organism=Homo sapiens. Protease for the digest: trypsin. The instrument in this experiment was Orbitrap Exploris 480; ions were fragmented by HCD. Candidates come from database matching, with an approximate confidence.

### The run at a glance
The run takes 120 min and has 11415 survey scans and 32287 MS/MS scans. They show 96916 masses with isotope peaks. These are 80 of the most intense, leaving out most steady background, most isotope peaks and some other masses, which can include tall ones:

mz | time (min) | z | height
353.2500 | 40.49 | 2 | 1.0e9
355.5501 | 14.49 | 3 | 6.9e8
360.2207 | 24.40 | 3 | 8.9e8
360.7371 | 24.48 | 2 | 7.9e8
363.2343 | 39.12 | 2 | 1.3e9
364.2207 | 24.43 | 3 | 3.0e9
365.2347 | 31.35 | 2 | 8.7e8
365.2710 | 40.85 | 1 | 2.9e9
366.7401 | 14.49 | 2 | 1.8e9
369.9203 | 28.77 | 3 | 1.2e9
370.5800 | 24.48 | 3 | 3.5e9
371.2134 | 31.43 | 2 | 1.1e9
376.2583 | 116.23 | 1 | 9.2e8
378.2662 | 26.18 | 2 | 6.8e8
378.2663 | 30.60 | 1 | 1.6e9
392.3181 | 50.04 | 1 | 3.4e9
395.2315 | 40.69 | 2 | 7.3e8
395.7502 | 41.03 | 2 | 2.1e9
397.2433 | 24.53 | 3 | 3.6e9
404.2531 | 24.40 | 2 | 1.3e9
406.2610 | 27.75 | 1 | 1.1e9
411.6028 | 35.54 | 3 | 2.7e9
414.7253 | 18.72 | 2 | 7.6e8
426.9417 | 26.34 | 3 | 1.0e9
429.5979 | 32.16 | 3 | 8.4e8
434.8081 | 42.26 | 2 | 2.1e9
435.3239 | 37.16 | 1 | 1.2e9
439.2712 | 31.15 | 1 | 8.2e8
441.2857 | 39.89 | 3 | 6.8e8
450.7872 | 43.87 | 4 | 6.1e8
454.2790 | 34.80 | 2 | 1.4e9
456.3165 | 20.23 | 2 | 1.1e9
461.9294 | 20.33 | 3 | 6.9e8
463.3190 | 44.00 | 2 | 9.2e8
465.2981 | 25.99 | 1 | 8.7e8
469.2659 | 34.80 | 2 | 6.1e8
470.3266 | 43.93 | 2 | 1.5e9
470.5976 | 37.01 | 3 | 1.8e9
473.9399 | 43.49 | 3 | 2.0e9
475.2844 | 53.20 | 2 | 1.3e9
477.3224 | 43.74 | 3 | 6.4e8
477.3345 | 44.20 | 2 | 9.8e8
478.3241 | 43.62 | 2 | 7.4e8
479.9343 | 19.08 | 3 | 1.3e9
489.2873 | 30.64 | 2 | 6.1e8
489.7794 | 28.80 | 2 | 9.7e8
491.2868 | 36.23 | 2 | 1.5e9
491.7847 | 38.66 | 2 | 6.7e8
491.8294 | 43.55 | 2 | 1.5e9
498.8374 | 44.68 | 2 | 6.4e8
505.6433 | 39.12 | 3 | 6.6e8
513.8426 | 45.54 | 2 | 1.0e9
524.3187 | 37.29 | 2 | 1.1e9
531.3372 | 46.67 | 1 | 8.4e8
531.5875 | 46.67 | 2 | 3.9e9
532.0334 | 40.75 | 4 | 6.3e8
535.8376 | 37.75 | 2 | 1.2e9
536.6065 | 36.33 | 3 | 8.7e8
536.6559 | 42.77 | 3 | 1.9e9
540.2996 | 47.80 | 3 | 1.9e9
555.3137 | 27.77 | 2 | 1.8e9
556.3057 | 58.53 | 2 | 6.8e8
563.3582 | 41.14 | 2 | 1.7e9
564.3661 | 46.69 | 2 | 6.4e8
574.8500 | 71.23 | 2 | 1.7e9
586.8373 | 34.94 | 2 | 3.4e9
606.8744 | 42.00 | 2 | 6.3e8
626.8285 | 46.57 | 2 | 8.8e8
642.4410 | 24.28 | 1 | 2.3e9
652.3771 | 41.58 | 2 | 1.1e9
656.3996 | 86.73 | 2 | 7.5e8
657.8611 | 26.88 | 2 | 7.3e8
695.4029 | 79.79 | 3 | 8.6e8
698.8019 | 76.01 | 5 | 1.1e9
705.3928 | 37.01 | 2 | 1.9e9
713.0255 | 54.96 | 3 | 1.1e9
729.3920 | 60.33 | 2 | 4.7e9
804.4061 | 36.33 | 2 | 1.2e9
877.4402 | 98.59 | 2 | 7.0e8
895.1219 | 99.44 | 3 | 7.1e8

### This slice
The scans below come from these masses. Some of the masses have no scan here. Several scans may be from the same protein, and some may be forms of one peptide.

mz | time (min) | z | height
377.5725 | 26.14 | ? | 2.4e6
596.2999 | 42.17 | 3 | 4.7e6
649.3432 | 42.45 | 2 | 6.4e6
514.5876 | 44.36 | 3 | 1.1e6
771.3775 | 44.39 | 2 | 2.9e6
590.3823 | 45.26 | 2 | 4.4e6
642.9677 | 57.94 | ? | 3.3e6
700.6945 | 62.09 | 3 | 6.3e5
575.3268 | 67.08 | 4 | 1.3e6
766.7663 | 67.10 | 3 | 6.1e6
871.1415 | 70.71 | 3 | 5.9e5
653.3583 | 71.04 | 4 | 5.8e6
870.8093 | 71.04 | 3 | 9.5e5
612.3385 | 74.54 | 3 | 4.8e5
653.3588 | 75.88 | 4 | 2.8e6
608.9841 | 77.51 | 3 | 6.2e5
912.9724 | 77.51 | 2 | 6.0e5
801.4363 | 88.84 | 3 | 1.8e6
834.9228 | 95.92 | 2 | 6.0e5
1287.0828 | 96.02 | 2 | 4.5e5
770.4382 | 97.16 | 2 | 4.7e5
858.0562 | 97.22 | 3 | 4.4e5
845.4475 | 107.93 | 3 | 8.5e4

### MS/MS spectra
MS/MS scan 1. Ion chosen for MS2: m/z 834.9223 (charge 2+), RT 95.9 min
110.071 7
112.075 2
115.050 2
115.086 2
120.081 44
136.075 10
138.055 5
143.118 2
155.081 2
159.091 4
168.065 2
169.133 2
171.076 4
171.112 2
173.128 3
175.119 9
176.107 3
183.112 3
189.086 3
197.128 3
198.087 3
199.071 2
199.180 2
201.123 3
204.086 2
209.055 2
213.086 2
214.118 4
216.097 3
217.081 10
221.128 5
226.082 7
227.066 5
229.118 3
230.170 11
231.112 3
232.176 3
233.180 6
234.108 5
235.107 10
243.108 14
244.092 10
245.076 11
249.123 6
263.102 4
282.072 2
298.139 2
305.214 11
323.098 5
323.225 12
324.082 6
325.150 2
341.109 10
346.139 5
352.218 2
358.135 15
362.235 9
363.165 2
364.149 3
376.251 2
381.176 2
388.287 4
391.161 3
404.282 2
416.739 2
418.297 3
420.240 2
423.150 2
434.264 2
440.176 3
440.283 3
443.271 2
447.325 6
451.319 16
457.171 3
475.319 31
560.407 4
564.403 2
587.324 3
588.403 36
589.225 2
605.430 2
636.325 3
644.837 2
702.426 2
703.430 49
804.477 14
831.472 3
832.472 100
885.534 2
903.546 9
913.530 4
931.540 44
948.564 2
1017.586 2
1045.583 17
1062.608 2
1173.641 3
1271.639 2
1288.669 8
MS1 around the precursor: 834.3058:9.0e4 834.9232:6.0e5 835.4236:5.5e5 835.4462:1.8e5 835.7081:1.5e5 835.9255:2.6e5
First choice: [TMTpro]-GLIDEVNQDFTN
Posterior probability: 0.99
From: Fibrinogen alpha chain (FGA, P02671)
Peak assignments: 115.050 y1-H2O+, 120.081 F immonium, 201.123 internal-ID-CO, 214.118 internal-VN, 216.097 y2-H2O+, 217.081 y2-NH3+, 221.128 internal-FT-CO, 227.066 internal-DE-H2O, 229.118 internal-ID, 231.112 internal-FT-H2O, 234.108 y2+, 235.107 internal-DF-CO, 243.108 internal-NQ, 244.092 internal-QD, 245.076 internal-DE, 249.123 internal-FT, 263.102 internal-DF, 305.214 cleaved tag, 358.135 internal-NQD, 362.235 b1+, 363.165 y3-H2O+, 364.149 y3-NH3+, 381.176 y3+, 391.161 internal-QDF, 447.325 a2+, 475.319 b2+, 560.407 a3+, 588.403 b3+, 703.430 b4+, 804.477 a5+, 832.472 b5+, 903.546 a6+, 913.530 b6-H2O+, 931.540 b6+, 1017.586 a7+, 1045.583 b7+, 1173.641 b8+, 1271.639 b9-NH3+, 1288.669 b9+

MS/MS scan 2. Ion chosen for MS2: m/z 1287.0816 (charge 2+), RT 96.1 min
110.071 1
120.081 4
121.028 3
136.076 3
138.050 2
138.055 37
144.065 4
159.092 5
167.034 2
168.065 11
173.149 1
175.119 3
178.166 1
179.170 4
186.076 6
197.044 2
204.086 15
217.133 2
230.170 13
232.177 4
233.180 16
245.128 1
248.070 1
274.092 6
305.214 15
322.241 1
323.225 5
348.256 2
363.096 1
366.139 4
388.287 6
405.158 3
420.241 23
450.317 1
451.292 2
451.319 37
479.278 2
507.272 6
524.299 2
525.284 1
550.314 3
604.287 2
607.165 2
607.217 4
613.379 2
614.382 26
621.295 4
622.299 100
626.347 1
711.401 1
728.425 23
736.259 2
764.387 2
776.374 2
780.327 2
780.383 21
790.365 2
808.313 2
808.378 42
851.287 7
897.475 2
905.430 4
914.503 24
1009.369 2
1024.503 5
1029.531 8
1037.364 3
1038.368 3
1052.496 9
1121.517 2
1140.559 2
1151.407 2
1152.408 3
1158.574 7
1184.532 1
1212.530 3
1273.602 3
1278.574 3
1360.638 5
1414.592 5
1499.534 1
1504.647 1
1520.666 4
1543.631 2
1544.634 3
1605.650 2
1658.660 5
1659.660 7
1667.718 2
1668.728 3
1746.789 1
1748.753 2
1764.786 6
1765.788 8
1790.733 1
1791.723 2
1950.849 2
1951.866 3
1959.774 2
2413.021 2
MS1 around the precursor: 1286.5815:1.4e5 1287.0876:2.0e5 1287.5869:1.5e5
First choice: [TMTpro]-DSDWPFC[Carbamidomethyl]SDEDWNYK[TMTpro] at M+1
Posterior probability: 0.99
From: Fibrinogen alpha chain (FGA, P02671)
Peak assignments: 120.081 F immonium, 136.076 Y immonium, 159.092 W immonium, 217.133 internal-PF-CO, 245.128 internal-PF, 248.070 internal-C[Carbamidomethyl]S, 305.214 cleaved tag, 363.096 internal-C[Carbamidomethyl]SD, 405.158 internal-PFC[Carbamidomethyl], 420.241 b1+, 451.319 y1+, 479.278 a2+, 507.272 b2+, 604.287 b3-H2O+, 607.217 internal-PFC[Carbamidomethyl]SD, 614.382 y2+, 622.299 b3+, 711.401 y3-NH3+, 728.425 y3+, 736.259 internal-PFC[Carbamidomethyl]SDE, 780.383 a4+, 790.365 b4-H2O+, 808.378 b4+, 897.475 y4-NH3+, 905.430 b5+, 914.503 y4+, 1024.503 a6+, 1029.531 y5+, 1052.496 b6+, 1140.559 y6-H2O+, 1158.574 y6+, 1184.532 a7+, 1212.530 b7+, 1273.602 y7+, 1360.638 y8+, 1414.592 b9+, 1520.666 y9+, 1543.631 b10+, 1544.634 b10+ isotope, 1658.660 b11+, 1659.660 b11+ isotope, 1667.718 y10+, 1668.728 y10+ isotope, 1764.786 y11+, 1765.788 y11+ isotope, 1950.849 y12+, 1951.866 y12+ isotope

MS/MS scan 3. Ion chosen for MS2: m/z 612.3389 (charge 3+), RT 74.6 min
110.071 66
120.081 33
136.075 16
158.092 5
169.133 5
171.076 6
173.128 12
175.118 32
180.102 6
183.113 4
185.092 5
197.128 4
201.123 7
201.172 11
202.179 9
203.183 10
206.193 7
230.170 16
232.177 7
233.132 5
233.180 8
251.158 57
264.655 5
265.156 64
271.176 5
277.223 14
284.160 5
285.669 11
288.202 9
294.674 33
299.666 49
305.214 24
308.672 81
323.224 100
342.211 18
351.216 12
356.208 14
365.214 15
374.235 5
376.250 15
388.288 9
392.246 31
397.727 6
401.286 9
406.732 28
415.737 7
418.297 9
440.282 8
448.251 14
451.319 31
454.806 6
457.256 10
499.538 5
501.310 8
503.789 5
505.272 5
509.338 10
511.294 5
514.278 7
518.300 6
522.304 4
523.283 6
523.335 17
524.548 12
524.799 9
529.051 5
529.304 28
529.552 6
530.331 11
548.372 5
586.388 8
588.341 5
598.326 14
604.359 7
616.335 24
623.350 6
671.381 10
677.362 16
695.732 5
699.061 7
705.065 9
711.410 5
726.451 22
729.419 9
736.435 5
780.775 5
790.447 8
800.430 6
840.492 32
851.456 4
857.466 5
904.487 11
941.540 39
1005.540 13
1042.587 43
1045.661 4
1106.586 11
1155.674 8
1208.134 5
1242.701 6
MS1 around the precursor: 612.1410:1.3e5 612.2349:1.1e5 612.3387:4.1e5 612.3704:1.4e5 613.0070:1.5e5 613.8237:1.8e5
First choice: [TMTpro]-SHSLTTNIM[Oxidation]EILR
Posterior probability: 0.99
From: Fibrinogen alpha chain (FGA, P02671)
Peak assignments: 110.071 H immonium, 158.092 y1-NH3+, 173.128 internal-SL-CO, 175.118 y1+, 183.113 internal-SL-H2O, 201.123 internal-SL, 265.156 b2++, 271.176 y2-NH3+, 288.202 y2+, 299.666 b3-H2O++, 305.214 cleaved tag, 308.672 b3++, 356.208 b4-H2O++, 365.214 b4++, 392.246 b1+, 401.286 y3+, 406.732 b5-H2O++, 415.737 b5++, 457.256 b6-H2O++, 501.310 a2+, 511.294 b2-H2O+, 514.278 b7-H2O++, 523.283 b7++, 529.304 b2+, 530.331 y4+, 588.341 a3+, 598.326 b3-H2O+, 616.335 b3+, 677.362 y5+, 711.410 b4-H2O+, 726.451 y6-CH4SO+, 729.419 b4+, 790.447 y6+, 840.492 y7-CH4SO+, 904.487 y7+, 941.540 y8-CH4SO+, 1005.540 y8+, 1042.587 y9-CH4SO+, 1106.586 y9+, 1155.674 y10-CH4SO+, 1242.701 y11-CH4SO+

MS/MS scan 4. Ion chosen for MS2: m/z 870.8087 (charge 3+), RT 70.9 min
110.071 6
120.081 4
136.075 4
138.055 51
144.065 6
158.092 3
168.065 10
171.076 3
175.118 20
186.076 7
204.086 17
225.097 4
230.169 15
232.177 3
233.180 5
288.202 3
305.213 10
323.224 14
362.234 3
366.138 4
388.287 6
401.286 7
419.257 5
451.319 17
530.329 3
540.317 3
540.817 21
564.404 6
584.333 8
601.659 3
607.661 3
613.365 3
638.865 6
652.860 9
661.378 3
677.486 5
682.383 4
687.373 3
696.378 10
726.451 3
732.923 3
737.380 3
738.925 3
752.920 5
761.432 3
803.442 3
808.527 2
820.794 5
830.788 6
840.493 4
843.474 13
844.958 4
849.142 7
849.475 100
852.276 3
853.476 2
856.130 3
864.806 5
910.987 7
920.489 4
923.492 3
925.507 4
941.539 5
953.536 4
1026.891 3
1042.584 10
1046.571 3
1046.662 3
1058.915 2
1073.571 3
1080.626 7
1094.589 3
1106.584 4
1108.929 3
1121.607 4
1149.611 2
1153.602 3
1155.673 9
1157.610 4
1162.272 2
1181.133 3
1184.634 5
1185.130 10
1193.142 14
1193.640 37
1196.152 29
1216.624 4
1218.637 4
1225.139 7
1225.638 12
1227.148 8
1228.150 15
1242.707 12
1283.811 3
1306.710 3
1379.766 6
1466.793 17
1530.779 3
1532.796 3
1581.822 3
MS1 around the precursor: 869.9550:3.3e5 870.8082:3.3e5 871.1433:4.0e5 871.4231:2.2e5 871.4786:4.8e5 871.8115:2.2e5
Compared with scan 3, this peptide measures about 775.41 Da heavier. Shared peaks include scan 3's y1+, y2+, y3+, y4+ and y9+. Shifted by that mass, divided by the ion's charge: that scan's b2++ to 652.860 (b6++ here), b3++ to 696.378 (b7++ here), b4++ to 752.920 (b8++ here), b5++ to 803.442 (b9++ here), b7++ to 910.987 (b11++ here).
First choice: [TMTpro]-NNK[TMTpro]DSHSLTTNIM[Oxidation]EILR
Posterior probability: 0.99
From: Fibrinogen alpha chain (FGA, P02671)
Peak assignments: 110.071 H immonium, 158.092 y1-NH3+, 175.118 y1+, 288.202 y2+, 305.213 cleaved tag, 401.286 y3+, 419.257 b1+, 530.329 y4+, 540.817 b4++, 584.333 b5++, 613.365 y5-CH4SO+, 652.860 b6++, 687.373 b7-H2O++, 696.378 b7++, 726.451 y6-CH4SO+, 752.920 b8++, 803.442 b9++, 840.493 y7-CH4SO+, 844.958 b10-H2O++, 849.475 parent-CH4SO+++, 864.806 parent-H2O+++, 910.987 b11++, 941.539 y8-CH4SO+, 1042.584 y9-CH4SO+, 1080.626 b4+, 1106.584 y9+, 1153.602 b15-NH3++, 1155.673 y10-CH4SO+, 1242.707 y11-CH4SO+, 1306.710 y11+, 1379.766 y12-CH4SO+, 1466.793 y13-CH4SO+, 1530.779 y13+, 1581.822 y14-CH4SO+

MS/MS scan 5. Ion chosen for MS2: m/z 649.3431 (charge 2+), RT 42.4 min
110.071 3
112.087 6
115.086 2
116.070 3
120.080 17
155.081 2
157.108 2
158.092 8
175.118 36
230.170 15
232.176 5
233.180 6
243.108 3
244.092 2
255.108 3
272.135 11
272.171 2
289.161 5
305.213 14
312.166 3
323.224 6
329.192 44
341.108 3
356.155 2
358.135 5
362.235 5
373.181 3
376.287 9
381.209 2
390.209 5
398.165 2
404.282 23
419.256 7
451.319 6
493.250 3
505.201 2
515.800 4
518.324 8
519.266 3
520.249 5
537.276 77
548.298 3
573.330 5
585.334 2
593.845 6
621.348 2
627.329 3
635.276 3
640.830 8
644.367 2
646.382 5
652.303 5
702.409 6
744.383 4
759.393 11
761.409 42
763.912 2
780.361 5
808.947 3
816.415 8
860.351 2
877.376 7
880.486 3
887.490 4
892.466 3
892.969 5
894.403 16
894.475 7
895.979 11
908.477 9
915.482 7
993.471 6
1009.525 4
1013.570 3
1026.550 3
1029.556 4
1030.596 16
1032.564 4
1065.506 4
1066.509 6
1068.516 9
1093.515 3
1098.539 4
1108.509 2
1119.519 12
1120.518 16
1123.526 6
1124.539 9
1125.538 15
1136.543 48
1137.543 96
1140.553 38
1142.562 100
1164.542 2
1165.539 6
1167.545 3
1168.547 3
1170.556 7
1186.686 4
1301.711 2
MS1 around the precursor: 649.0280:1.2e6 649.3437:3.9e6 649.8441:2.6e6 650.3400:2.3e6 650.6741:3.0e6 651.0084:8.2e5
First choice: [TMTpro]-VNQDFTNR
Posterior probability: 0.99
From: Fibrinogen alpha chain (FGA, P02671)
Peak assignments: 112.087 R-NH3 immonium, 120.080 F immonium, 157.108 y1-H2O+, 158.092 y1-NH3+, 175.118 y1+, 272.135 y2-NH3+, 289.161 y2+, 305.213 cleaved tag, 358.135 internal-NQD, 373.181 y3-NH3+, 376.287 a1+, 390.209 y3+, 404.282 b1+, 505.201 internal-NQDF, 518.324 b2+, 519.266 y4-H2O+, 520.249 y4-NH3+, 537.276 y4+, 635.276 y5-NH3+, 640.830 parent-NH3++, 646.382 b3+, 652.303 y5+, 744.383 b4-NH3+, 761.409 b4+, 780.361 y6+, 877.376 y7-NH3+, 880.486 a5+, 894.403 y7+, 908.477 b5+, 1009.525 b6+

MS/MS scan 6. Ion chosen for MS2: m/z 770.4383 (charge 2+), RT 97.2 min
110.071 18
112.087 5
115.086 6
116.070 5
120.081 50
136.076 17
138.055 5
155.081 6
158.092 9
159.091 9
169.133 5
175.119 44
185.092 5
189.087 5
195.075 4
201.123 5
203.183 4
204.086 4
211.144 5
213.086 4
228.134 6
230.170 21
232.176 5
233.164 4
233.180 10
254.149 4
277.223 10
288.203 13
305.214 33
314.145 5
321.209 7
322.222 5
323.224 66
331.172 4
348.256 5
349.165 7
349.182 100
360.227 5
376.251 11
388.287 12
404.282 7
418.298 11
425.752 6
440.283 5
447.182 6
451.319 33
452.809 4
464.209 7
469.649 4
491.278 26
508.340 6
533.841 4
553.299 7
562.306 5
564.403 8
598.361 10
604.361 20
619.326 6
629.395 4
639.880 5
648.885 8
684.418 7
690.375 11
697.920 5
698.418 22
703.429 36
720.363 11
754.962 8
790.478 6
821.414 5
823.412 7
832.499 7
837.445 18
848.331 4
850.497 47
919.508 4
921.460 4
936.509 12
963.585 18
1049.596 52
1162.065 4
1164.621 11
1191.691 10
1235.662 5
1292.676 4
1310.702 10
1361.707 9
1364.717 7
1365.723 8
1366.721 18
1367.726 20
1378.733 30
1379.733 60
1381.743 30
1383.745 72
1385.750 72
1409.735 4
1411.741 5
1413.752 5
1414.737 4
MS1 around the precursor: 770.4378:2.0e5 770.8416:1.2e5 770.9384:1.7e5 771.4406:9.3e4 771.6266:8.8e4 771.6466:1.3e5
First choice: [TMTpro]-ADLVFIIDSSR
Posterior probability: 0.99
From: Matrilin-2 (MATN2, O00339)
Peak assignments: 112.087 R-NH3 immonium, 120.081 F immonium, 158.092 y1-NH3+, 175.119 y1+, 305.214 cleaved tag, 331.172 y3-H2O+, 348.256 a1+, 349.182 y3+, 360.227 internal-LVF, 376.251 b1+, 447.182 y4-NH3+, 464.209 y4+, 491.278 b2+, 604.361 b3+, 690.375 y6+, 703.429 b4+, 837.445 y7+, 850.497 b5+, 936.509 y8+, 963.585 b6+, 1049.596 y9+, 1164.621 y10+, 1191.691 b8+

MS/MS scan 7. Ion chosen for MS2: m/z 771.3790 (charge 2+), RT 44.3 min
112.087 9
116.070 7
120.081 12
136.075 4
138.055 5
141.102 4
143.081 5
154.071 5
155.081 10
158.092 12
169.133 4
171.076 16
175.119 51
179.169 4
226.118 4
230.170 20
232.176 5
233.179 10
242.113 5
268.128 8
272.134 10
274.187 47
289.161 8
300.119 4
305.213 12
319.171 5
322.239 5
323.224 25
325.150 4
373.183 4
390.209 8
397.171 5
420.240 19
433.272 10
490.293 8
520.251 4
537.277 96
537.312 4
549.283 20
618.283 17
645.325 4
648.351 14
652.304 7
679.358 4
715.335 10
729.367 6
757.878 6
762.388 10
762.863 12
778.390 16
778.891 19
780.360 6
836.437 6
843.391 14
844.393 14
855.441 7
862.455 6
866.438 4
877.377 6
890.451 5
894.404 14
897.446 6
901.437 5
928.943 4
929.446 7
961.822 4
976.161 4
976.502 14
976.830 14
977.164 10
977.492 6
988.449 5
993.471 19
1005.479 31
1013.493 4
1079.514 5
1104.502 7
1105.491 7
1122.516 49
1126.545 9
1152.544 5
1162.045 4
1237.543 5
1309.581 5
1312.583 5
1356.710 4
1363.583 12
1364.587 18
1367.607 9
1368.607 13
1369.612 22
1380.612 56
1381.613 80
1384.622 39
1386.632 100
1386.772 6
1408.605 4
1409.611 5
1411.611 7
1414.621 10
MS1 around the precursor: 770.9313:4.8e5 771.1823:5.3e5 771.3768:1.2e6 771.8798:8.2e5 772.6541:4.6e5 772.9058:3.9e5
Compared with scan 5, the neutral mass is about 244.07 Da heavier. The peaks in common include that scan's y1+, y2+, y3+, y4+, y5+, y6+ and y7+. Shifted by that mass: that scan's b1+ to 648.351 (b3+ here), b2+ to 762.388 (b4+ here), b3+ to 890.451 (b5+ here), b4+ to 1005.479 (b6+ here), b5+ to 1152.544 (b7+ here).
First choice: [TMTpro]-DEVNQDFTNR
Posterior probability: 0.99
From: Fibrinogen alpha chain (FGA, P02671)
Peak assignments: 112.087 R-NH3 immonium, 120.081 F immonium, 158.092 y1-NH3+, 175.119 y1+, 272.134 y2-NH3+, 289.161 y2+, 305.213 cleaved tag, 373.183 y3-NH3+, 390.209 y3+, 420.240 b1+, 520.251 y4-NH3+, 537.277 y4+, 549.283 b2+, 648.351 b3+, 652.304 y5+, 762.388 b4+, 762.863 parent-NH3++, 780.360 y6+, 862.455 a5+, 877.377 y7-NH3+, 890.451 b5+, 894.404 y7+, 988.449 b6-NH3+, 993.471 y8+, 1005.479 b6+, 1104.502 y9-H2O+, 1105.491 y9-NH3+, 1122.516 y9+, 1152.544 b7+

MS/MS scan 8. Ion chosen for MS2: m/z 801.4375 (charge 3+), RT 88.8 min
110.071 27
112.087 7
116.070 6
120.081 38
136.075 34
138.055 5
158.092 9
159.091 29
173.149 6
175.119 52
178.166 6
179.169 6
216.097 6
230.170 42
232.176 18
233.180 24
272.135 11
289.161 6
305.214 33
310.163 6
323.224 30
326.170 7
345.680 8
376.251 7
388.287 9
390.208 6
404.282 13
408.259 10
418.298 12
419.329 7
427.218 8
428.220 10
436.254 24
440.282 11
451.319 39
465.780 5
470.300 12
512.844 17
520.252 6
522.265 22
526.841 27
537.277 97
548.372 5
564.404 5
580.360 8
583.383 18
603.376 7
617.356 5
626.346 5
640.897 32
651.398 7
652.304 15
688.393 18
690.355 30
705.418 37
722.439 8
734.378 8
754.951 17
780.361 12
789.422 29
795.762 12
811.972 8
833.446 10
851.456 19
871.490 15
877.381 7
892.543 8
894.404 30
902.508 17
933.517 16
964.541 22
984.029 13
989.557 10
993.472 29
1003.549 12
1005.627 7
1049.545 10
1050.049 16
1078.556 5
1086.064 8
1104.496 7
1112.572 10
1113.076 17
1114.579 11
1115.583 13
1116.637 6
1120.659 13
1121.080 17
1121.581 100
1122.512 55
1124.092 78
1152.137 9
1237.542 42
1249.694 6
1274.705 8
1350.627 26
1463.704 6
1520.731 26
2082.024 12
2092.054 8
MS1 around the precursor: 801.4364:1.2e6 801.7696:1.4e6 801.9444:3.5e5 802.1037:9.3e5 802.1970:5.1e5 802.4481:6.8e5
First choice: unknown

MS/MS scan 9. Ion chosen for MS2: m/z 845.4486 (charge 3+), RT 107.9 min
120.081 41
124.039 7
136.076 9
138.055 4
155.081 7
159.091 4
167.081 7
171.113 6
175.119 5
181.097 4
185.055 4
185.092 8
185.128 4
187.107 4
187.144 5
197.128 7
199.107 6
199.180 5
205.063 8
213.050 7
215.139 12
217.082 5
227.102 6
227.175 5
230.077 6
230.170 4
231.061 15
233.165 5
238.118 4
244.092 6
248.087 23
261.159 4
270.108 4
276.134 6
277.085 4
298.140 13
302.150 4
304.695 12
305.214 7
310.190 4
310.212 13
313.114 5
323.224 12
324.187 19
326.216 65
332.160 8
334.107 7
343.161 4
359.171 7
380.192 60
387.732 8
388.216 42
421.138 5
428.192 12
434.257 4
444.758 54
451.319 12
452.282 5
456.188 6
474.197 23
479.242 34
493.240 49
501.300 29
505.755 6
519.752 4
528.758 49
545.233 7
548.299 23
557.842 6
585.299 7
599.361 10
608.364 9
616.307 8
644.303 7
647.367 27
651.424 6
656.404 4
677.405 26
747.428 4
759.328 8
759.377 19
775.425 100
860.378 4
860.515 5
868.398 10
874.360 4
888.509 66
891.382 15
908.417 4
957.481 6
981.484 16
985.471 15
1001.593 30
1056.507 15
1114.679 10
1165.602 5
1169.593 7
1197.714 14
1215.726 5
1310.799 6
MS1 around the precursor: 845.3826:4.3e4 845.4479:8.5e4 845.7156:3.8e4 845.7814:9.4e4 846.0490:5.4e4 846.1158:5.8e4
First choice: [TMTpro]-EGGVQLLLTIVDTPGFGDAVDN
Posterior probability: 0.90
From: Septin-7 (SEPTIN7, Q16181)
Peak assignments: 120.081 F immonium, 230.077 y2-H2O+, 231.061 y2-NH3+, 244.092 internal-GDA, 248.087 y2+, 302.150 internal-PGF, 305.214 cleaved tag, 343.161 internal-GDAV, 359.171 internal-PGFG, 434.257 b1+, 474.197 internal-PGFGD, 545.233 internal-PGFGDA, 548.299 b3+, 647.367 b4+, 747.428 a5+, 775.425 b5+, 860.515 a6+, 874.360 y9-NH3+, 888.509 b6+, 891.382 y9+, 1001.593 b7+, 1114.679 b8+, 1197.714 b9-H2O+, 1215.726 b9+, 1310.799 b10-H2O+

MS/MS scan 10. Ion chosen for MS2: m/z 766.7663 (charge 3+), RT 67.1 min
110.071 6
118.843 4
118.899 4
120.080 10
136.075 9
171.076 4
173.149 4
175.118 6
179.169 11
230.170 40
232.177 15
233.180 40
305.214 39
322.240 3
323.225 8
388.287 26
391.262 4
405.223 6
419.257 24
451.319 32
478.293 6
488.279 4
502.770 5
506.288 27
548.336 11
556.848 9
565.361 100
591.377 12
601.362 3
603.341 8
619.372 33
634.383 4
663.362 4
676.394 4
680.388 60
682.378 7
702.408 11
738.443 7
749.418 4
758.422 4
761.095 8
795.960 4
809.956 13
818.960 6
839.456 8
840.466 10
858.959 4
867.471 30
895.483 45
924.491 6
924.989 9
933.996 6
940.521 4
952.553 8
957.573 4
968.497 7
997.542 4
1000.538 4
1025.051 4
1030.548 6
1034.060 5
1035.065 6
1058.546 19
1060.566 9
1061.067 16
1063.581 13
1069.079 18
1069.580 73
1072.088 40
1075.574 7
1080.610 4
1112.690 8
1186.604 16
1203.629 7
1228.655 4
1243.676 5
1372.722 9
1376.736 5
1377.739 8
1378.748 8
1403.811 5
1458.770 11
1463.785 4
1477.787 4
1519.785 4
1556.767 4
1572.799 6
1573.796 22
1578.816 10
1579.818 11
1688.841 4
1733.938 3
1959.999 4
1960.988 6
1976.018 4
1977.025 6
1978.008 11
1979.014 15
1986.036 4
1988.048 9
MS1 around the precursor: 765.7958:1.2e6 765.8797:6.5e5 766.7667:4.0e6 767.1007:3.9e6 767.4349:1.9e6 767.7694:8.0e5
First choice: [TMTpro]-NSLFEYQK[TMTpro]N[Deamidated]NK[TMTpro]
Posterior probability: 0.99
From: Fibrinogen alpha chain (FGA, P02671)
Peak assignments: 120.080 F immonium, 136.075 Y immonium, 305.214 cleaved tag, 391.262 a1+, 419.257 b1+, 451.319 y1+, 478.293 a2+, 488.279 b2-H2O+, 506.288 b2+, 548.336 y2-NH3+, 556.848 y4++, 565.361 y2+, 591.377 a3+, 601.362 b3-H2O+, 619.372 b3+, 663.362 y3-NH3+, 676.394 internal-QK[TMTpro]N[Deamidated], 680.388 y3+, 702.408 y6++, 749.418 b4-NH3+, 758.422 y7-NH3++, 761.095 parent-NH3+++, 809.956 b8++, 839.456 internal-YQK[TMTpro]N[Deamidated], 840.466 y8++, 858.959 b9-NH3++, 867.471 b9++, 895.483 b5+, 924.491 b10++, 924.989 b10++ isotope, 940.521 y10++, 1030.548 a6+, 1058.546 b6+, 1112.690 y4+, 1186.604 b7+, 1403.811 y6+, 1733.938 b9+

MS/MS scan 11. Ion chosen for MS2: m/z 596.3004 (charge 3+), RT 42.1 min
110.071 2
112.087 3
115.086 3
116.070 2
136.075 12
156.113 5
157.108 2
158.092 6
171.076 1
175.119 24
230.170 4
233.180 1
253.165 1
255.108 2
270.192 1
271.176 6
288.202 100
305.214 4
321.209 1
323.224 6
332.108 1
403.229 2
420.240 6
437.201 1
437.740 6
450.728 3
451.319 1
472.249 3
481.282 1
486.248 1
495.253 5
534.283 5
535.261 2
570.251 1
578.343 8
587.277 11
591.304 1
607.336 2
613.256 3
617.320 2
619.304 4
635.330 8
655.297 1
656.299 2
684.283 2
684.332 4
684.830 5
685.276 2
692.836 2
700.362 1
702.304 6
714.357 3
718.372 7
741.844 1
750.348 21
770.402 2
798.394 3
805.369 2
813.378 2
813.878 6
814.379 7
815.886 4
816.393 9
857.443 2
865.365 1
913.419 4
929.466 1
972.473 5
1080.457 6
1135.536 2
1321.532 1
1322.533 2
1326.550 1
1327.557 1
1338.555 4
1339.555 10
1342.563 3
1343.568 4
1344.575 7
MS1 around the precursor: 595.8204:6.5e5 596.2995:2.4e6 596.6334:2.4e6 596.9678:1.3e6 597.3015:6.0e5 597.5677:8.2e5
First choice: [TMTpro]-DNTYN[Deamidated]RVSEDLR
Posterior probability: 0.99
From: Fibrinogen alpha chain (FGA, P02671)
Peak assignments: 112.087 R-NH3 immonium, 136.075 Y immonium, 157.108 y1-H2O+, 158.092 y1-NH3+, 175.119 y1+, 270.192 y2-H2O+, 271.176 y2-NH3+, 288.202 y2+, 305.214 cleaved tag, 332.108 internal-SED, 403.229 y3+, 420.240 b1+, 437.740 y7++, 472.249 internal-RVSE, 486.248 y8-H2O++, 495.253 y8++, 534.283 b2+, 535.261 b6++, 607.336 a3+, 617.320 b3-H2O+, 619.304 y5+, 635.330 b3+, 684.332 y11++, 684.830 y11++ isotope, 692.836 b9++, 700.362 y6-H2O+, 718.372 y6+, 750.348 b10++, 770.402 a4+, 798.394 b4+, 857.443 y7-NH3+, 913.419 b5+, 972.473 y8-NH3+, 1135.536 y9-NH3+

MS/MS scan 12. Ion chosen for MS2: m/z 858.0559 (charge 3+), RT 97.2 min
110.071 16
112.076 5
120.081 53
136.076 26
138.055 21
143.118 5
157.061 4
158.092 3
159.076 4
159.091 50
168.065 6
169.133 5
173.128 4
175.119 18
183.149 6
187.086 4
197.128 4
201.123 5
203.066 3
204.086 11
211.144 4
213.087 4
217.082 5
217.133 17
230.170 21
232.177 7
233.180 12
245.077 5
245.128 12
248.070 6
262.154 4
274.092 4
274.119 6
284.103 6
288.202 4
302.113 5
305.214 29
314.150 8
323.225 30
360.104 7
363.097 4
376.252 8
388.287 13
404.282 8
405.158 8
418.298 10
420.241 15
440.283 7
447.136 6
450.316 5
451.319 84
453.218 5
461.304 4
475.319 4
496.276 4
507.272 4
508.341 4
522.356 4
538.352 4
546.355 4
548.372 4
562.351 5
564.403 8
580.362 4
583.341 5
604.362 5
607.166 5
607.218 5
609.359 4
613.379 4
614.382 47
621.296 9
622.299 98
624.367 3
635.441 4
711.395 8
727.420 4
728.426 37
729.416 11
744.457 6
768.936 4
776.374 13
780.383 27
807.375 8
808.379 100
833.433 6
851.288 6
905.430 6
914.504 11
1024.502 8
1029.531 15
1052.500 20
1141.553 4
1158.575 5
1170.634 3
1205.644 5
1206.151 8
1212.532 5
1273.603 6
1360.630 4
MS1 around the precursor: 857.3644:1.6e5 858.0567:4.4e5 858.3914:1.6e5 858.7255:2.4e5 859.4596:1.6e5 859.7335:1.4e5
First choice: [TMTpro]-DSDWPFC[Carbamidomethyl]SDEDWNYK[TMTpro]
Posterior probability: 0.99
From: Fibrinogen alpha chain (FGA, P02671)
Peak assignments: 120.081 F immonium, 136.076 Y immonium, 159.091 W immonium, 203.066 internal-SD, 217.082 internal-DE-CO, 217.133 internal-PF-CO, 245.077 internal-DE, 245.128 internal-PF, 248.070 internal-C[Carbamidomethyl]S, 274.119 internal-DW-CO, 302.113 internal-DW, 305.214 cleaved tag, 360.104 internal-DED, 363.097 internal-C[Carbamidomethyl]SD, 405.158 internal-PFC[Carbamidomethyl], 420.241 b1+, 447.136 internal-SDED, 451.319 y1+, 507.272 b2+, 607.218 internal-PFC[Carbamidomethyl]SD, 614.382 y2+, 622.299 b3+, 711.395 y3-NH3+, 728.426 y3+, 780.383 a4+, 808.379 b4+, 905.430 b5+, 914.504 y4+, 1024.502 a6+, 1029.531 y5+, 1052.500 b6+, 1141.553 y6-NH3+, 1158.575 y6+, 1212.532 b7+, 1273.603 y7+, 1360.630 y8+

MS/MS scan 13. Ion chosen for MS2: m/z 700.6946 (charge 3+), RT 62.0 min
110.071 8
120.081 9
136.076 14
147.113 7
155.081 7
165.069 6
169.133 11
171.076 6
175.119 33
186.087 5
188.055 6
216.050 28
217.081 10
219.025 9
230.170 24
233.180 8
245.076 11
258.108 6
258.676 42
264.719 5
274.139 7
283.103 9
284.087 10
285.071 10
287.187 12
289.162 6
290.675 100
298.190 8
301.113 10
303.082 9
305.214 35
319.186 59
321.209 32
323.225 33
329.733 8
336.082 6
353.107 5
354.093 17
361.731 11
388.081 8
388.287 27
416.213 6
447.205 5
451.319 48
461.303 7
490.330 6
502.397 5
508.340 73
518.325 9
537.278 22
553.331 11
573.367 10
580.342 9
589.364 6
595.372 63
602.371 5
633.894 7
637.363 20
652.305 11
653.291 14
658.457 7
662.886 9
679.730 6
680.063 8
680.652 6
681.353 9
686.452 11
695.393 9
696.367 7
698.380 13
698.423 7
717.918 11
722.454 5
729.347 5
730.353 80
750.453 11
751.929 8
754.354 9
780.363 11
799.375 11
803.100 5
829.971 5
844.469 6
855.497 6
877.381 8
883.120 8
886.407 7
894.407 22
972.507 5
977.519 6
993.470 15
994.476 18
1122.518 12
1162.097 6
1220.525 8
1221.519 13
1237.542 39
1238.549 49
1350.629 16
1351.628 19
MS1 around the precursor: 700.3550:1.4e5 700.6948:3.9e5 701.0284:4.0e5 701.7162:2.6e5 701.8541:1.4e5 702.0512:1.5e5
Against scan 7, this peptide measures about 558.32 Da heavier. The peaks in common include that scan's y1+, y2+, y4+, y5+, y6+, y7+, y8+ and y9+.
First choice: M[Oxidation]K[TMTpro]GLIDEVNQDFTNR
Posterior probability: 0.99
From: Fibrinogen alpha chain (FGA, P02671)
Peak assignments: 120.081 F immonium, 175.119 y1+, 289.162 y2+, 290.675 b2++, 305.214 cleaved tag, 319.186 b3++, 537.278 y4+, 573.367 b3-CH4SO+, 580.342 b2+, 637.363 b3+, 652.305 y5+, 686.452 b4-CH4SO+, 722.454 a4+, 750.453 b4+, 780.363 y6+, 877.381 y7-NH3+, 894.407 y7+, 993.470 y8+, 994.476 y8+ isotope, 1122.518 y9+, 1220.525 y10-NH3+, 1237.542 y10+, 1238.549 y10+ isotope, 1350.629 y11+, 1351.628 y11+ isotope

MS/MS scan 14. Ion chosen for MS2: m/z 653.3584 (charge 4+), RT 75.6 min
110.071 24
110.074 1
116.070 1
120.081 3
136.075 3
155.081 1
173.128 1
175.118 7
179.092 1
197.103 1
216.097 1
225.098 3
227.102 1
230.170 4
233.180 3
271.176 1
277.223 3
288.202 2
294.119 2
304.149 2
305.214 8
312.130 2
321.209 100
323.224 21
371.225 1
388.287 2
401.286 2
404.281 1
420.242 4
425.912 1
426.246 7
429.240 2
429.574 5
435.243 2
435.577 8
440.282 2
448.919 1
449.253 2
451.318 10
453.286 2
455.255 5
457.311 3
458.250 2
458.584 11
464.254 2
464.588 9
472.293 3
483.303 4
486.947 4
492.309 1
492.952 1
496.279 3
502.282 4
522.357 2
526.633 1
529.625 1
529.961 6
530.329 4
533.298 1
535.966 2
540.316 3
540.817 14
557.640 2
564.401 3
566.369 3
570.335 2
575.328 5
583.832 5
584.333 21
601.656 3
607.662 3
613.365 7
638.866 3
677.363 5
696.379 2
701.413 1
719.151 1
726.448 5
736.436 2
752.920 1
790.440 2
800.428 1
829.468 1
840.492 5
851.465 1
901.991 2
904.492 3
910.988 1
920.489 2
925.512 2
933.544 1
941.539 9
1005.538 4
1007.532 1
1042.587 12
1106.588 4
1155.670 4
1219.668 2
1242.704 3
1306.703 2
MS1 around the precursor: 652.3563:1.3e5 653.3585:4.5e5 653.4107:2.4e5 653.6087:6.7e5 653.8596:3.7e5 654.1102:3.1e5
The same neutral mass as scan 4, in a different charge state, but 5 min later. Shared peaks include scan 4's b8++, b11++, y1+, y2+, y3+, y4+, y9+ and y11+.
First choice: [TMTpro]-NNK[TMTpro]DSHSLTTNIM[Oxidation]EILR
Posterior probability: 0.99
From: Fibrinogen alpha chain (FGA, P02671)
Peak assignments: 110.071 H immonium, 175.118 y1+, 271.176 y2-NH3+, 288.202 y2+, 294.119 internal-SHS-H2O, 305.214 cleaved tag, 312.130 internal-SHS, 401.286 y3+, 435.577 b6+++, 464.588 b7+++, 483.303 b3++, 502.282 b8+++, 530.329 y4+, 533.298 b2+, 535.966 b9+++, 540.817 b4++, 575.328 b5-H2O++, 584.333 b5++, 607.662 b11+++, 613.365 y5-CH4SO+, 677.363 y5+, 696.379 b7++, 726.448 y6-CH4SO+, 752.920 b8++, 840.492 y7-CH4SO+, 901.991 b11-H2O++, 904.492 y7+, 910.988 b11++, 941.539 y8-CH4SO+, 1005.538 y8+, 1042.587 y9-CH4SO+, 1106.588 y9+, 1155.670 y10-CH4SO+, 1219.668 y10+, 1242.704 y11-CH4SO+, 1306.703 y11+

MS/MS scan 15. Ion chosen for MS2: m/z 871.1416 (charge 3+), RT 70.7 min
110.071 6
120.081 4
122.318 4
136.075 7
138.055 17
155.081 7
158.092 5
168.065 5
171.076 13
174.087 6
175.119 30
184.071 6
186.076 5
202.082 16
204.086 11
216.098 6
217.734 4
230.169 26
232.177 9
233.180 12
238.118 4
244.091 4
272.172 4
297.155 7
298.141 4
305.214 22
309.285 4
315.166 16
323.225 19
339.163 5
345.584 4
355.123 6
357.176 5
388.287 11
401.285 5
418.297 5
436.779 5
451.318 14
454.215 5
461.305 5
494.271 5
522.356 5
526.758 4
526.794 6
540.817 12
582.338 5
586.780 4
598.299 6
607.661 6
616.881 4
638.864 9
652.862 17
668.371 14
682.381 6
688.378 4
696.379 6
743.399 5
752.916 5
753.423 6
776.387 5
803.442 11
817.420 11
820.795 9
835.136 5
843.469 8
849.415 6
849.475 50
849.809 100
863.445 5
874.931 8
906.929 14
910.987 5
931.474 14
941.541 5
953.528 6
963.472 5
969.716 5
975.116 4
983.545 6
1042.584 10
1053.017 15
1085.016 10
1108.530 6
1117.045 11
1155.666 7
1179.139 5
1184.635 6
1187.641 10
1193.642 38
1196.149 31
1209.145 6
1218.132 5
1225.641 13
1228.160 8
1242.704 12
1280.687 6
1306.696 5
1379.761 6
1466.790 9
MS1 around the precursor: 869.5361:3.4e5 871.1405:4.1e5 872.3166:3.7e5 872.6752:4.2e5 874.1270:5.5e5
First choice: [TMTpro]-NNK[TMTpro]DSHSLTTNIM[Oxidation]EILR at M+1
Posterior probability: 0.80
From: Fibrinogen alpha chain (FGA, P02671), if the peptide is right
Peak assignments: 110.071 H immonium, 158.092 y1-NH3+, 175.119 y1+, 305.214 cleaved tag, 401.285 y3+, 494.271 y8-H2O++, 540.817 b4++, 652.862 b6++, 696.379 b7++, 752.916 b8++, 753.423 b8++ isotope, 803.442 b9++, 849.475 parent-CH4SO+++, 849.809 parent-CH4SO+++ isotope, 910.987 b11++, 941.541 y8-CH4SO+, 1042.584 y9-CH4SO+, 1155.666 y10-CH4SO+, 1242.704 y11-CH4SO+, 1306.696 y11+, 1379.761 y12-CH4SO+, 1466.790 y13-CH4SO+

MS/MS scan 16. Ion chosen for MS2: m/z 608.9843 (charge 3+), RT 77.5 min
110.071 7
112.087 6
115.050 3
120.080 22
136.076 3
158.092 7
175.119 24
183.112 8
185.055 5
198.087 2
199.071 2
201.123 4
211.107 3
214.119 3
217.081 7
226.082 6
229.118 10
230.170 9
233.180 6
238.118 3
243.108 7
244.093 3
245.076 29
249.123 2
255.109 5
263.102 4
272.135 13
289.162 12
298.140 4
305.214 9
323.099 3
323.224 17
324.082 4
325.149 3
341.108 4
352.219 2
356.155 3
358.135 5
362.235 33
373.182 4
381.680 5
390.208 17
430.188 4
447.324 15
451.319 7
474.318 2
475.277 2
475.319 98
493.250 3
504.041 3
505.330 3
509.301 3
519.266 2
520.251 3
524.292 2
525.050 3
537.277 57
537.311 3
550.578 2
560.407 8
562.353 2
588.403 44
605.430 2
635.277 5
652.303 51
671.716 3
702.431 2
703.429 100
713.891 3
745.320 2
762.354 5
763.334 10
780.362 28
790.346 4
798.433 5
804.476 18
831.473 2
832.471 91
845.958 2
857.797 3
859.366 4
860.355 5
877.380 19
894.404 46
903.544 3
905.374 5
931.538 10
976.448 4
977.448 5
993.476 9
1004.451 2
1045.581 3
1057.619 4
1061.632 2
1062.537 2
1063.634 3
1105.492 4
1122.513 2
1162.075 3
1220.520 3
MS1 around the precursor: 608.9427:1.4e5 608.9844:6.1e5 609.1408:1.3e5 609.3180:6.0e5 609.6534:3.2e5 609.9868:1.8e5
Compared with scan 1, this peptide measures about 156.10 Da heavier. The peaks in common include scan 1's b1+, b2+, b3+, b4+, b5+, b6+ and b7+. Moved by the same mass: that scan's y2+ to 390.208 (y3+ here), y3+ to 537.277 (y4+ here).
First choice: [TMTpro]-GLIDEVNQDFTNR
Posterior probability: 0.99
From: Fibrinogen alpha chain (FGA, P02671)
Peak assignments: 112.087 R-NH3 immonium, 120.080 F immonium, 158.092 y1-NH3+, 175.119 y1+, 201.123 internal-ID-CO, 214.119 internal-VN, 217.081 internal-DE-CO, 229.118 internal-ID, 243.108 internal-NQ, 244.093 internal-QD, 245.076 internal-DE, 249.123 internal-FT, 263.102 internal-DF, 272.135 y2-NH3+, 289.162 y2+, 305.214 cleaved tag, 358.135 internal-NQD, 362.235 b1+, 373.182 y3-NH3+, 381.680 y6-H2O++, 390.208 y3+, 447.324 a2+, 475.319 b2+, 519.266 y4-H2O+, 520.251 y4-NH3+, 537.277 y4+, 560.407 a3+, 588.403 b3+, 635.277 y5-NH3+, 652.303 y5+, 703.429 b4+, 762.354 y6-H2O+, 763.334 y6-NH3+, 780.362 y6+, 804.476 a5+, 832.471 b5+, 877.380 y7-NH3+, 894.404 y7+, 903.544 a6+, 931.538 b6+, 976.448 y8-NH3+, 977.448 y8-NH3+ isotope, 993.476 y8+, 1045.581 b7+, 1105.492 y9-NH3+, 1122.513 y9+, 1220.520 y10-NH3+

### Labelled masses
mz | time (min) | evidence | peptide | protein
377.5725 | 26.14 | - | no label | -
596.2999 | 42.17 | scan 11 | [TMTpro]-DNTYN[Deamidated]RVSEDLR | FGA
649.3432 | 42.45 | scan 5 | [TMTpro]-VNQDFTNR | FGA
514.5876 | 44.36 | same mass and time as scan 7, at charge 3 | [TMTpro]-DEVNQDFTNR | FGA
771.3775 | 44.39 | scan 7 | [TMTpro]-DEVNQDFTNR | FGA
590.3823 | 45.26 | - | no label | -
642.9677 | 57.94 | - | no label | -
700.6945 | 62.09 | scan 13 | M[Oxidation]K[TMTpro]GLIDEVNQDFTNR | FGA
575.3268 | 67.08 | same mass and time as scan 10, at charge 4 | [TMTpro]-NSLFEYQK[TMTpro]N[Deamidated]NK[TMTpro] | FGA
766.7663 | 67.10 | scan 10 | [TMTpro]-NSLFEYQK[TMTpro]N[Deamidated]NK[TMTpro] | FGA
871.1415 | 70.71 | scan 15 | [TMTpro]-NNK[TMTpro]DSHSLTTNIM[Oxidation]EILR at M+1 (uncertain) | FGA, if the peptide is right
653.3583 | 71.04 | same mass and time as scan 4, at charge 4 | [TMTpro]-NNK[TMTpro]DSHSLTTNIM[Oxidation]EILR | FGA
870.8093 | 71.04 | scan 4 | [TMTpro]-NNK[TMTpro]DSHSLTTNIM[Oxidation]EILR | FGA
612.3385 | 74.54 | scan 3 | [TMTpro]-SHSLTTNIM[Oxidation]EILR | FGA
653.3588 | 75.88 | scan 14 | [TMTpro]-NNK[TMTpro]DSHSLTTNIM[Oxidation]EILR | FGA
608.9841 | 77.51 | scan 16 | [TMTpro]-GLIDEVNQDFTNR | FGA
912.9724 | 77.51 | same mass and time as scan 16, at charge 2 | [TMTpro]-GLIDEVNQDFTNR | FGA
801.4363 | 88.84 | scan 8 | no label | -
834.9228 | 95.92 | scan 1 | [TMTpro]-GLIDEVNQDFTN | FGA
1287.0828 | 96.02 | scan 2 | [TMTpro]-DSDWPFC[Carbamidomethyl]SDEDWNYK[TMTpro] at M+1 | FGA
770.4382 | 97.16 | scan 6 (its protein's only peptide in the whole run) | [TMTpro]-ADLVFIIDSSR | MATN2 (rests on one peptide)
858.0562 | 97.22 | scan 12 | [TMTpro]-DSDWPFC[Carbamidomethyl]SDEDWNYK[TMTpro] | FGA
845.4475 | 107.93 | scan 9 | [TMTpro]-EGGVQLLLTIVDTPGFGDAVDN | SEPTIN7

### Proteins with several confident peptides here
- Scans 1, 2, 3, 4, 5, 7, 10, 11, 12, 13, 14 and 16: 10 peptides of Fibrinogen alpha chain (FGA, P02671). These scans cover residues 49-63, 70-84, 90-114 and 124-135 of its 866 residues. Scan 15 may belong here too.